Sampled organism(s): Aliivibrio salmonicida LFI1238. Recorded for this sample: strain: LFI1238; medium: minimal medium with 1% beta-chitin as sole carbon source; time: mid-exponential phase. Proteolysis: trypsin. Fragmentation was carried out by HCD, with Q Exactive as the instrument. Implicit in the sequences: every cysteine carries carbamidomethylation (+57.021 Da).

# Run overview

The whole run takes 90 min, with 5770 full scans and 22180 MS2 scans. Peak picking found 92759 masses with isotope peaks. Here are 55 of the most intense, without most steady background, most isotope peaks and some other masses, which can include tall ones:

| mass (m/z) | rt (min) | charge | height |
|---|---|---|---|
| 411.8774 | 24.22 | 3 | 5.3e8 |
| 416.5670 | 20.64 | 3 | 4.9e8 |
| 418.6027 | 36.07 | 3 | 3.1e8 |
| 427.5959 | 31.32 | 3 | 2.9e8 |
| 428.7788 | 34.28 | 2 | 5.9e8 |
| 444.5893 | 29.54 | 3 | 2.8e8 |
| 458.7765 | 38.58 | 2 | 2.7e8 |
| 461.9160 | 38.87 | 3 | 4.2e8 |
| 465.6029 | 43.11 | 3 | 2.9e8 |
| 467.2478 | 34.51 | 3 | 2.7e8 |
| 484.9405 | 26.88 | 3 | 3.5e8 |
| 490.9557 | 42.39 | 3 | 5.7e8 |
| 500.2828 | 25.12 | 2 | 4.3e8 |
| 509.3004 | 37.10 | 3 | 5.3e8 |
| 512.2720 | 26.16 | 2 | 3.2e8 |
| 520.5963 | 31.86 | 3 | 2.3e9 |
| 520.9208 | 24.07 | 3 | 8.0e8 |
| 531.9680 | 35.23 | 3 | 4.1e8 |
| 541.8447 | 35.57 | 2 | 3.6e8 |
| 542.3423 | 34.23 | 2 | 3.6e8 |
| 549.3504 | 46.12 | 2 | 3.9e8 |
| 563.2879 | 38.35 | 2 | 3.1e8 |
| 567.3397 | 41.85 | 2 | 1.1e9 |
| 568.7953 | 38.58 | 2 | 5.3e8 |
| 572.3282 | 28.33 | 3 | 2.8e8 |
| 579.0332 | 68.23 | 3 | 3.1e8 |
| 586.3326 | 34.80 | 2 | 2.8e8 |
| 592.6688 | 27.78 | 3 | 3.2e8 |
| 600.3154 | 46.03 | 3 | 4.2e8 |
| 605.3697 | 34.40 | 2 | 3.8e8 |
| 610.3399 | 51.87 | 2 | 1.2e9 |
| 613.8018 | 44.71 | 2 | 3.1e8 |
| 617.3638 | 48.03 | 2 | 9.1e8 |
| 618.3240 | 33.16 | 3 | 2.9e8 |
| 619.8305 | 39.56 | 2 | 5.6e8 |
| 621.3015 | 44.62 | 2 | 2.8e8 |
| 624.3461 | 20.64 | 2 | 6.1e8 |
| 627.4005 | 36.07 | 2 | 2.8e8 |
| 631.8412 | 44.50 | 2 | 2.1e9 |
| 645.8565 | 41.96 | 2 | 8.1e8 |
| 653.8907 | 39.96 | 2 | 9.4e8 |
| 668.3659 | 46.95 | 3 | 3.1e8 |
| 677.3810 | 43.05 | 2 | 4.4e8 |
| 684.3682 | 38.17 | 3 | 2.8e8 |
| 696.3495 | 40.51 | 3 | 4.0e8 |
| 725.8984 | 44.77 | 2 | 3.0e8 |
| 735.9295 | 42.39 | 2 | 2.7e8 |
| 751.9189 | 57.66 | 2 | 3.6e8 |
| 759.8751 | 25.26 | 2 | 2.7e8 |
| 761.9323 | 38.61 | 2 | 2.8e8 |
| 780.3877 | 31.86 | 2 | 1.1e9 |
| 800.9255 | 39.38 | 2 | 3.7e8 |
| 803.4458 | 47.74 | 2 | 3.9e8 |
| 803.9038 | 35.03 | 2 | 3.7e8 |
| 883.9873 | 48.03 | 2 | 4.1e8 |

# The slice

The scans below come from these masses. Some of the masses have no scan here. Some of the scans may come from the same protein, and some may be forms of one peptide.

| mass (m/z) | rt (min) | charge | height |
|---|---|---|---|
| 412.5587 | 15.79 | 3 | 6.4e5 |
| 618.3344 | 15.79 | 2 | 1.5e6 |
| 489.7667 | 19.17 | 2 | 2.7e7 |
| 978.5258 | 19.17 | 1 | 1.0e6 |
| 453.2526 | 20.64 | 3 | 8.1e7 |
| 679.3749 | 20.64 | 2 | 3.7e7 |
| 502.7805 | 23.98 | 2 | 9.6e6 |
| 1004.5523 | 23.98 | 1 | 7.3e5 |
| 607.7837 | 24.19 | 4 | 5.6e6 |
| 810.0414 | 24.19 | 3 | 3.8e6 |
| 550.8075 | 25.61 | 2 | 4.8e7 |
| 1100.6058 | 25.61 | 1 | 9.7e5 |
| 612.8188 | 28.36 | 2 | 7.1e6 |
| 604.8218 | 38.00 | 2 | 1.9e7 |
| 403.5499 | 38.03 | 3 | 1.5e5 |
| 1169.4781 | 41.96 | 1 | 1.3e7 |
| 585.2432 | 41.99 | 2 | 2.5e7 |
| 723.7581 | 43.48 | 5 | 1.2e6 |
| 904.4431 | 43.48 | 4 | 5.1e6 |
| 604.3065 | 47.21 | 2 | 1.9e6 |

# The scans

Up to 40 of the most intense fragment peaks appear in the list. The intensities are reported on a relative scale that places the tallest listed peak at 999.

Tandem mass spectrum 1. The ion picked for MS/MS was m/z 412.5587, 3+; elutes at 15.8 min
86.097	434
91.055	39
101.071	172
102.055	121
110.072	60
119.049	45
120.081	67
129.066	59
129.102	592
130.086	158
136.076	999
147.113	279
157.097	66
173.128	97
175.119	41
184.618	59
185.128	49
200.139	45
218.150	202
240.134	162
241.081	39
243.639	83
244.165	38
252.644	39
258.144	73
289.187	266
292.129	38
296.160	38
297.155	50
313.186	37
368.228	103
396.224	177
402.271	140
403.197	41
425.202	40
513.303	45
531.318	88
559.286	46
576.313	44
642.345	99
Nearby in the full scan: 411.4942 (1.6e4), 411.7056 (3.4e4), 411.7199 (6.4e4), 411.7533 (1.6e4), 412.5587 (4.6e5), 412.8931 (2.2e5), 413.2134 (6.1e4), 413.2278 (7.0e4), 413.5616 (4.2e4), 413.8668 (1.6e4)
Peak labels:
| m/z | ion |
|---|---|
| 86.10 | immonium L/I |
| 101.07 | immonium Q |
| 102.06 | a1 |
| 129.10 | y1-H2O |
| 130.09 | y1-NH3 |
| 136.08 | immonium Y |
| 147.11 | y1 |
| 157.10 | int. GV |
| 185.13 | int. IA |
| 200.14 | y2-H2O |
| 218.15 | y2 |
| 240.13 | b2-H2O |
| 258.14 | b2 |
| 289.19 | y3 |
| 292.13 | int. YQ |
| 297.16 | b3-H2O |
| 396.22 | b4-H2O |
| 402.27 | y4 |
| 513.30 | y5-H2O |
| 531.32 | y5 |
| 559.29 | b5-H2O |
| 642.35 | y6-NH3 |
Ranked matches: {"EKGVYQEIAAK": "secure, 99%"}
Protein: Arginine/ornithine periplasmic binding protein-dependent transporter (aotJ, B6EH61)

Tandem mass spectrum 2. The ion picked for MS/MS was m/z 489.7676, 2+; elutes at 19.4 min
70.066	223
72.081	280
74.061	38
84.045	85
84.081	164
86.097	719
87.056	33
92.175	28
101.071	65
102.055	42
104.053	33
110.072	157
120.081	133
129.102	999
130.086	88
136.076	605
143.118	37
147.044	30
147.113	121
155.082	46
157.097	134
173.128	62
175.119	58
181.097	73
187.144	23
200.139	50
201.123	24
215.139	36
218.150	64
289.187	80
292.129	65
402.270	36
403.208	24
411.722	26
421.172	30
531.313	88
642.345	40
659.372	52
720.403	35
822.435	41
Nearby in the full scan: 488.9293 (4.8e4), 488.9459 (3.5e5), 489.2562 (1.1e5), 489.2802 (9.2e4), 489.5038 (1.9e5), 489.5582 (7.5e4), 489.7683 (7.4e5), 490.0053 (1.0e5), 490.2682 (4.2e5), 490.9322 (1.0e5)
Compared with scan 1, this peptide measures about 257.13 Da lighter. Recurring here: that scan's y1, y2, y3, y4 and y5.
Peak labels:
| m/z | ion |
|---|---|
| 72.08 | immonium V |
| 84.05 | immonium E-H2O |
| 84.08 | immonium K-NH3 |
| 86.10 | immonium L/I |
| 101.07 | immonium Q |
| 102.06 | immonium E |
| 129.10 | a2 |
| 130.09 | y1-NH3 |
| 136.08 | immonium Y |
| 147.11 | y1 |
| 157.10 | b2 |
| 200.14 | y2-H2O |
| 201.12 | y2-NH3 |
| 218.15 | y2 |
| 289.19 | y3 |
| 292.13 | int. YQ |
| 402.27 | y4 |
| 403.21 | y7-NH3²⁺ |
| 411.72 | y7²⁺ |
| 421.17 | int. YQE |
| 531.31 | y5 |
| 642.35 | y6-NH3 |
| 659.37 | y6 |
| 822.44 | y7 |
Ranked matches: {"GVYQEIAAK": "secure, 99%"}
Protein: Arginine/ornithine periplasmic binding protein-dependent transporter (aotJ, B6EH61)

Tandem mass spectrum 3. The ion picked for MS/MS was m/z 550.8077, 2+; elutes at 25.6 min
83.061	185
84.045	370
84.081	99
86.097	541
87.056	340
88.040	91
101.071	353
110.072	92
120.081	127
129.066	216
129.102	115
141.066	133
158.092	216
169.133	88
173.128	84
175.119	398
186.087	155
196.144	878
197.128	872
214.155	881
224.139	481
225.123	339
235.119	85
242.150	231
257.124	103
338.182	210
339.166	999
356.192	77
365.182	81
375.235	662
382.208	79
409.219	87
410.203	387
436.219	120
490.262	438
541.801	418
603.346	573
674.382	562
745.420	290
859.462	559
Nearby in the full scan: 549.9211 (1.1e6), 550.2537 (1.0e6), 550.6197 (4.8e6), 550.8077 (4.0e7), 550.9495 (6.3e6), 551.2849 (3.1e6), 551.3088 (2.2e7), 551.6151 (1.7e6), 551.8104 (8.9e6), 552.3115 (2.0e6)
Peak labels:
| m/z | ion |
|---|---|
| 84.05 | immonium Q-NH3 |
| 86.10 | immonium L/I |
| 87.06 | immonium N |
| 88.04 | immonium D |
| 101.07 | a1 |
| 158.09 | y1-NH3 |
| 175.12 | y1 |
| 186.09 | int. NA |
| 214.16 | a2 |
| 224.14 | b2-H2O |
| 225.12 | b2-NH3 |
| 242.15 | b2 |
| 257.12 | int. NAA |
| 338.18 | b3-H2O |
| 339.17 | b3-NH3 |
| 356.19 | b3 |
| 375.24 | y3 |
| 409.22 | b4-H2O |
| 410.20 | b4-NH3 |
| 490.26 | y4 |
| 541.80 | precursor-H2O²⁺ |
| 603.35 | y5 |
| 674.38 | y6 |
| 745.42 | y7 |
| 859.46 | y8 |
Ranked matches: {"QLNAAIDSLR": "secure, 99%"}
Protein: Arginine/ornithine periplasmic binding protein-dependent transporter (aotJ, B6EH61)

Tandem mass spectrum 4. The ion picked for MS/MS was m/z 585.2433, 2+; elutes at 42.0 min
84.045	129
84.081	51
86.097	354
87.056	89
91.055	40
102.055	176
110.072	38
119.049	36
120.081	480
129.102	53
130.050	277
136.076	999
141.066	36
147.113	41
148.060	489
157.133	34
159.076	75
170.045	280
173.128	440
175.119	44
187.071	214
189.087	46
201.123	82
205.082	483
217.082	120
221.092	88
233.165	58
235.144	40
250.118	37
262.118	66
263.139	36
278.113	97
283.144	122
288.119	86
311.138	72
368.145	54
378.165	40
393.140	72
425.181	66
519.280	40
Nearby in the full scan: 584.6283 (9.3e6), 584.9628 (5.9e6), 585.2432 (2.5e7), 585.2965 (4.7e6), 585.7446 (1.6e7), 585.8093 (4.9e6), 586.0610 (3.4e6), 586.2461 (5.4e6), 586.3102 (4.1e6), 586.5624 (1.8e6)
Peak labels:
| m/z | ion |
|---|---|
| 84.05 | immonium E-H2O |
| 87.06 | immonium N |
| 102.06 | immonium E |
| 120.08 | immonium F |
| 130.05 | y1-H2O |
| 136.08 | immonium Y |
| 148.06 | y1 |
| 187.07 | y2-H2O |
| 205.08 | y2 |
| 221.09 | int. YG |
| 235.14 | int. VY-CO |
| 250.12 | int. NY-CO |
| 262.12 | int. FN |
| 263.14 | int. VY |
| 278.11 | int. NY |
| 283.14 | a2 |
| 311.14 | b2 |
| 368.15 | y3 |
| 378.17 | int. YDV |
| 393.14 | int. NYD |
| 425.18 | b3 |
Ranked matches: {"YFNYDVYGE": "secure, 99%"}
Protein: Arginine/ornithine periplasmic binding protein-dependent transporter (aotJ, B6EH61)

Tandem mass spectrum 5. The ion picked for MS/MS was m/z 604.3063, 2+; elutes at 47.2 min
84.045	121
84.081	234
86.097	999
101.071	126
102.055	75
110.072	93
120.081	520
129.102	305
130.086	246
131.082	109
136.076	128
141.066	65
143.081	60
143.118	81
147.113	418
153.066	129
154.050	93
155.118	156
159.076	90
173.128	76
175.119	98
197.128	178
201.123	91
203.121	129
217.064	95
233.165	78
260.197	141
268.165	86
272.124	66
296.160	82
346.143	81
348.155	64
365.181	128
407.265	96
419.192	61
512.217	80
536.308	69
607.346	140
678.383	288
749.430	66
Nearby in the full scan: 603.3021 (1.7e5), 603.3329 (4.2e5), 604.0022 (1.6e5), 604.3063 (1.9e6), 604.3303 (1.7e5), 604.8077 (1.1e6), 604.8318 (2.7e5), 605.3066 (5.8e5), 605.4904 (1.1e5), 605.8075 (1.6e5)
Peak labels:
| m/z | ion |
|---|---|
| 84.05 | a1 |
| 84.08 | immonium K-NH3 |
| 86.10 | immonium L/I |
| 101.07 | immonium Q |
| 102.06 | immonium E |
| 120.08 | immonium F |
| 129.10 | y1-H2O |
| 130.09 | y1-NH3 |
| 131.08 | int. AS-CO |
| 141.07 | int. AS-H2O |
| 143.08 | int. AA |
| 147.11 | y1 |
| 159.08 | int. AS |
| 197.13 | a2 |
| 260.20 | y2 |
| 268.17 | a3 |
| 272.12 | int. AAE |
| 296.16 | b3 |
| 348.16 | int. AEF |
| 365.18 | b4-H2O |
| 407.27 | y3 |
| 419.19 | int. AAEF |
| 512.22 | b5-H2O |
| 536.31 | y4 |
| 607.35 | y5 |
| 678.38 | y6 |
Ranked matches: {"[Gln->pyro-Glu]-QLASM[Oxidation]AAEFIK": "secure, 99%"}
Protein: Peptidase B (Aminopeptidase B) (pepB, B6EGY2)

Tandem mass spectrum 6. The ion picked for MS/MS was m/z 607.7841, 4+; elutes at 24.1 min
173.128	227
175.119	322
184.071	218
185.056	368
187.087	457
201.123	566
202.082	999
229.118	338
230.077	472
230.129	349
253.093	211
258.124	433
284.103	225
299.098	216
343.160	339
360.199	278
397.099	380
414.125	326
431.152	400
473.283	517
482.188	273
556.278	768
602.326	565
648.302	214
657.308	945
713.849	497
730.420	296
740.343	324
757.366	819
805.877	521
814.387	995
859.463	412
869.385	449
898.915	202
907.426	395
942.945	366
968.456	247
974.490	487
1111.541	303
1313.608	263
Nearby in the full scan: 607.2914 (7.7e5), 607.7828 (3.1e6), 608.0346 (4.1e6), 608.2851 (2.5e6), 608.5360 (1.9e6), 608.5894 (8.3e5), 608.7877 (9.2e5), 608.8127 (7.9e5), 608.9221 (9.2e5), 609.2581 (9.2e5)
Peak labels:
| m/z | ion |
|---|---|
| 173.13 | int. SL-CO |
| 175.12 | y1 |
| 184.07 | b2-H2O |
| 185.06 | b2-NH3 |
| 201.12 | int. SL |
| 202.08 | b2 |
| 229.12 | int. DI |
| 230.08 | int. ND |
| 230.13 | int. AW-CO |
| 253.09 | int. DH |
| 258.12 | int. AW |
| 299.10 | b3-NH3 |
| 343.16 | int. NDI |
| 360.20 | y3 |
| 414.13 | b4-NH3 |
| 431.15 | b4 |
| 473.28 | y4 |
| 556.28 | y9²⁺ |
| 602.33 | y5 |
| 648.30 | y11-H2O²⁺ |
| 657.31 | y11²⁺ |
| 713.85 | y12²⁺ |
| 730.42 | y6 |
| 757.37 | y13²⁺ |
| 805.88 | y14-NH3²⁺ |
| 814.39 | y14²⁺ |
| 859.46 | y7 |
| 898.92 | y15-NH3²⁺ |
| 907.43 | y15²⁺ |
| 942.95 | y16²⁺ |
| 974.49 | y8 |
| 1111.54 | y9 |
| 1313.61 | y11 |
Ranked matches: {"SNNDIAWNSLSDHDEKELNAR": "secure, 99%"}
Protein: Peptidase B (Aminopeptidase B) (pepB, B6EGY2)

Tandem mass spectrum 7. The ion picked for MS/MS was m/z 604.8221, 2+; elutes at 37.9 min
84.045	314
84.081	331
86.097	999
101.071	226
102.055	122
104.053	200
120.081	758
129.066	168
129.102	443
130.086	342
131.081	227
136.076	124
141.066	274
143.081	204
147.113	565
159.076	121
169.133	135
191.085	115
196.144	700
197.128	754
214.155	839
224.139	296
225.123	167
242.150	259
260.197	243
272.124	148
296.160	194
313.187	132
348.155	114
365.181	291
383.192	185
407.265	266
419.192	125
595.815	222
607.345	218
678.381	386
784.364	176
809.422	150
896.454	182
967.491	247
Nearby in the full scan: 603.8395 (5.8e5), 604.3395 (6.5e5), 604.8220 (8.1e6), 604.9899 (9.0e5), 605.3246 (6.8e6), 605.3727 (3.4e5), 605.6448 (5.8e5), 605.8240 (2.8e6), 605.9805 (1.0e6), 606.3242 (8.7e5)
Relative to scan 5, this peptide measures about 1.03 Da heavier. The peaks in common include scan 5's y1, y2, y3, y5 and y6.
Peak labels:
| m/z | ion |
|---|---|
| 84.05 | immonium E-H2O |
| 84.08 | immonium K-NH3 |
| 86.10 | immonium L/I |
| 101.07 | a1 |
| 102.06 | immonium E |
| 104.05 | immonium M |
| 120.08 | immonium F |
| 129.10 | y1-H2O |
| 130.09 | y1-NH3 |
| 131.08 | int. AS-CO |
| 141.07 | int. AS-H2O |
| 143.08 | int. AA |
| 147.11 | y1 |
| 159.08 | int. AS |
| 214.16 | a2 |
| 224.14 | b2-H2O |
| 225.12 | b2-NH3 |
| 242.15 | b2 |
| 260.20 | y2 |
| 272.12 | int. AAE |
| 296.16 | b3-NH3 |
| 313.19 | b3 |
| 348.16 | int. AEF |
| 383.19 | b4-NH3 |
| 407.27 | y3 |
| 419.19 | int. AAEF |
| 595.82 | precursor-H2O²⁺ |
| 607.35 | y5 |
| 678.38 | y6 |
| 784.36 | b8-H2O |
| 809.42 | y7 |
| 896.45 | y8 |
| 967.49 | y9 |
Ranked matches: {"QLASMAAEFIK": "secure, 99%"}
Protein: Peptidase B (Aminopeptidase B) (pepB, B6EGY2)

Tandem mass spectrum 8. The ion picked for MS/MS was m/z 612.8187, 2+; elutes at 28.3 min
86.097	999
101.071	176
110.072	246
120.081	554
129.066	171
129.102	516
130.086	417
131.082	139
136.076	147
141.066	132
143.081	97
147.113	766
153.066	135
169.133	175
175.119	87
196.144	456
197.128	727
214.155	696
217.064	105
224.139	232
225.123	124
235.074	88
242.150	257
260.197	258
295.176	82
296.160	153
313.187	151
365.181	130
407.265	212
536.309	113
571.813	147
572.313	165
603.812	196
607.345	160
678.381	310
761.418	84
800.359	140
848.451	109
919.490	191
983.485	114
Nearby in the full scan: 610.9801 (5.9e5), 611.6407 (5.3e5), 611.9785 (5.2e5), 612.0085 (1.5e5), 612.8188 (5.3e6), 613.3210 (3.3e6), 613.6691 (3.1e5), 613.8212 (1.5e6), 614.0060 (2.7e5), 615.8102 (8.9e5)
Relative to scan 7, this peptide measures about 15.99 Da heavier. The peaks in common include scan 7's b2, b3, y1, y2, y3, y5 and y6. Moved by the same mass: scan 7's y9 to 983.49.
Peak labels:
| m/z | ion |
|---|---|
| 86.10 | immonium L/I |
| 101.07 | a1 |
| 120.08 | immonium F |
| 129.10 | y1-H2O |
| 130.09 | y1-NH3 |
| 143.08 | int. AA |
| 147.11 | y1 |
| 214.16 | a2 |
| 217.06 | int. SM[Oxidation]-H2O |
| 224.14 | b2-H2O |
| 225.12 | b2-NH3 |
| 235.07 | int. SM[Oxidation] |
| 242.15 | b2 |
| 260.20 | y2 |
| 295.18 | b3-H2O |
| 296.16 | b3-NH3 |
| 313.19 | b3 |
| 407.27 | y3 |
| 536.31 | y4 |
| 603.81 | precursor-H2O²⁺ |
| 607.35 | y5 |
| 678.38 | y6 |
| 761.42 | y7-CH4SO |
| 800.36 | b8-H2O |
| 848.45 | y8-CH4SO |
| 919.49 | y9-CH4SO |
| 983.49 | y9 |
Ranked matches: {"QLASM[Oxidation]AAEFIK": "secure, 99%"}
Protein: Peptidase B (Aminopeptidase B) (pepB, B6EGY2)

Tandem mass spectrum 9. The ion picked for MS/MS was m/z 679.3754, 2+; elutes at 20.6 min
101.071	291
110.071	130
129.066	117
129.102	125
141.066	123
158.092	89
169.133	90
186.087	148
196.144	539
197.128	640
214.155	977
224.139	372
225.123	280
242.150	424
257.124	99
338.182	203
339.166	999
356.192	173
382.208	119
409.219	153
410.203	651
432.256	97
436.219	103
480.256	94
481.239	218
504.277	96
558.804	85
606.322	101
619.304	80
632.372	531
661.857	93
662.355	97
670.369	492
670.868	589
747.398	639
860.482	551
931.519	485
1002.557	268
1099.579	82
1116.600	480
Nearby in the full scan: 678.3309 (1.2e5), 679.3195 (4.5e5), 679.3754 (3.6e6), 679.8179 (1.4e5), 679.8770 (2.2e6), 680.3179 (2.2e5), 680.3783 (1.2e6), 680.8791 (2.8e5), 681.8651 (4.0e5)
Against scan 3, the neutral mass is about 257.14 Da heavier. Shared peaks include that scan's b2 and b3. Moved by the same mass: scan 3's y1 to 432.26 (y3 here), y3 to 632.37 (y5 here), y4 to 747.40 (y6 here), y5 to 860.48 (y7 here), y6 to 931.52 (y8 here).
Peak labels:
| m/z | ion |
|---|---|
| 101.07 | a1 |
| 129.10 | y1-H2O |
| 158.09 | int. NA-CO |
| 186.09 | int. NA |
| 214.16 | a2 |
| 224.14 | b2-H2O |
| 225.12 | b2-NH3 |
| 242.15 | b2 |
| 257.12 | int. NAA |
| 338.18 | b3-H2O |
| 339.17 | b3-NH3 |
| 356.19 | b3 |
| 409.22 | b4-H2O |
| 410.20 | b4-NH3 |
| 432.26 | y3 |
| 480.26 | b5-H2O |
| 481.24 | b5-NH3 |
| 558.80 | y10²⁺ |
| 606.32 | b11²⁺ |
| 632.37 | y5 |
| 670.37 | precursor-H2O²⁺ |
| 670.87 | precursor-NH3²⁺ |
| 747.40 | y6 |
| 860.48 | y7 |
| 931.52 | y8 |
| 1002.56 | y9 |
| 1099.58 | y10-NH3 |
| 1116.60 | y10 |
Ranked matches: {"QLNAAIDSLREK": "secure, 99%"}
Protein: Arginine/ornithine periplasmic binding protein-dependent transporter (aotJ, B6EH61)

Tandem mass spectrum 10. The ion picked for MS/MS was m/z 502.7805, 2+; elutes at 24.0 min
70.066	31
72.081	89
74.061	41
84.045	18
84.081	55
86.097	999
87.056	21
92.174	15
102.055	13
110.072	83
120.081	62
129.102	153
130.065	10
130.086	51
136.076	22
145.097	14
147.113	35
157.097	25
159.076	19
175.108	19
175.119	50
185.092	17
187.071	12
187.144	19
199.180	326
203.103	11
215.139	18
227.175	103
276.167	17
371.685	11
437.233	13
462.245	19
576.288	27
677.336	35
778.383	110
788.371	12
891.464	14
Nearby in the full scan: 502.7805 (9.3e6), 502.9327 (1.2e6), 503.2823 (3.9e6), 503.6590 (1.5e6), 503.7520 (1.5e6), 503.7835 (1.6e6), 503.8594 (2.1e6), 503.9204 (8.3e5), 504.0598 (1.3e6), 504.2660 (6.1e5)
Peak labels:
| m/z | ion |
|---|---|
| 74.06 | immonium T |
| 86.10 | immonium L/I |
| 87.06 | immonium N |
| 175.11 | int. TT-CO |
| 175.12 | y1 |
| 185.09 | int. TT-H2O |
| 187.14 | int. LT-CO |
| 199.18 | a2 |
| 203.10 | int. TT |
| 215.14 | int. LT |
| 227.18 | b2 |
| 276.17 | y2 |
| 437.23 | y7-H2O²⁺ |
| 462.25 | y3 |
| 576.29 | y4 |
| 677.34 | y5 |
| 778.38 | y6 |
| 891.46 | y7 |
Ranked matches: {"ILTTNWTR": "secure, 99%"}
Protein: Peptidase B (Aminopeptidase B) (pepB, B6EGY2)

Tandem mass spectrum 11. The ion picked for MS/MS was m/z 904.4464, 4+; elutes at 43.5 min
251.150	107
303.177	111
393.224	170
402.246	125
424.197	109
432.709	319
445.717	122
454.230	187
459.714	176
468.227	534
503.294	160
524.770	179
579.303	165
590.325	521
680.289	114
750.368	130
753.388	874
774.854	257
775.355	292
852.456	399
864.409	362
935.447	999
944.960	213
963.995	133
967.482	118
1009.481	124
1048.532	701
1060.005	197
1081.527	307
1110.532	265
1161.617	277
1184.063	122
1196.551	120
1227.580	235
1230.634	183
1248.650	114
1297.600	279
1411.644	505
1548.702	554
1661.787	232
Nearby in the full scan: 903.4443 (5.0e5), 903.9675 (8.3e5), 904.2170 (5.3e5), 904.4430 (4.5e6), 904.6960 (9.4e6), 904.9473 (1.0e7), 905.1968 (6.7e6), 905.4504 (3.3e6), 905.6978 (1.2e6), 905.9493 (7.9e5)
Peak labels:
| m/z | ion |
|---|---|
| 251.15 | int. IH |
| 303.18 | y2 |
| 393.22 | b4 |
| 402.25 | y3 |
| 424.20 | b8-NH3²⁺ |
| 432.71 | b8²⁺ |
| 459.71 | b9-NH3²⁺ |
| 468.23 | b9²⁺ |
| 503.29 | y4 |
| 524.77 | b10²⁺ |
| 579.30 | b5 |
| 590.33 | y5 |
| 750.37 | b7 |
| 753.39 | y6 |
| 774.85 | y13²⁺ |
| 775.36 | y13²⁺ 13C |
| 852.46 | y7 |
| 864.41 | b8 |
| 935.45 | b9 |
| 944.96 | y17²⁺ |
| 967.48 | y8 |
| 1009.48 | y18²⁺ |
| 1048.53 | b10 |
| 1060.01 | y19²⁺ |
| 1081.53 | y9 |
| 1110.53 | y20²⁺ |
| 1161.62 | b11 |
| 1184.06 | y21²⁺ |
| 1196.55 | y10 |
| 1227.58 | y22²⁺ |
| 1230.63 | b12-H2O |
| 1248.65 | b12 |
| 1297.60 | y11 |
| 1411.64 | y12 |
| 1548.70 | y13 |
| 1661.79 | y14 |
Ranked matches: {"ALAHWGNNALLSFTTEGAVIHNTDNDVYSTVQR": "secure, 99%"}
Protein: Peptidase B (Aminopeptidase B) (pepB, B6EGY2)

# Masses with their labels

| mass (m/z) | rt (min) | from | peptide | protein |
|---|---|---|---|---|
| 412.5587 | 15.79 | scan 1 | EKGVYQEIAAK | aotJ |
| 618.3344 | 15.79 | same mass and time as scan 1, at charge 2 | EKGVYQEIAAK | aotJ |
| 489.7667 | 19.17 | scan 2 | GVYQEIAAK | aotJ |
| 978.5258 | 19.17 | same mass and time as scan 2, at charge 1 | GVYQEIAAK | aotJ |
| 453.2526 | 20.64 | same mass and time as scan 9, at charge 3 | QLNAAIDSLREK | aotJ |
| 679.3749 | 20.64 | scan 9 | QLNAAIDSLREK | aotJ |
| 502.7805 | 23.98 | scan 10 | ILTTNWTR | pepB |
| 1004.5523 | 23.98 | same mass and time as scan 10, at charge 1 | ILTTNWTR | pepB |
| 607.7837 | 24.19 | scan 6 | SNNDIAWNSLSDHDEKELNAR | pepB |
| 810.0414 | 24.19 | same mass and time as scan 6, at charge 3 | SNNDIAWNSLSDHDEKELNAR | pepB |
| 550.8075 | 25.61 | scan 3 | QLNAAIDSLR | aotJ |
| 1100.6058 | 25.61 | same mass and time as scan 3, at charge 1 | QLNAAIDSLR | aotJ |
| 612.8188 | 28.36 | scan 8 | QLASM[Oxidation]AAEFIK | pepB |
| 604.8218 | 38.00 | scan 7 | QLASMAAEFIK | pepB |
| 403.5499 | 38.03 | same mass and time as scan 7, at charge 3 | QLASMAAEFIK | pepB |
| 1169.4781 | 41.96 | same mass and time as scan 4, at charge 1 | YFNYDVYGE | aotJ |
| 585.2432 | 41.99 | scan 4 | YFNYDVYGE | aotJ |
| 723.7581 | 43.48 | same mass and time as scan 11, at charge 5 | ALAHWGNNALLSFTTEGAVIHNTDNDVYSTVQR | pepB |
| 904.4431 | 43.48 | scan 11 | ALAHWGNNALLSFTTEGAVIHNTDNDVYSTVQR | pepB |
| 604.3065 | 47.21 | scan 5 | [Gln->pyro-Glu]-QLASM[Oxidation]AAEFIK | pepB |

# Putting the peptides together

- Scans 1, 2, 3, 4 and 9: 5 peptides of Arginine/ornithine periplasmic binding protein-dependent transporter (aotJ, B6EH61). These scans cover residues 229-258 of its 258 residues.
- Scans 5, 6, 7, 8, 10 and 11: 4 peptides of Peptidase B (Aminopeptidase B) (pepB, B6EGY2). These scans cover residues 14-46, 83-111 and 125-135 of its 428 residues.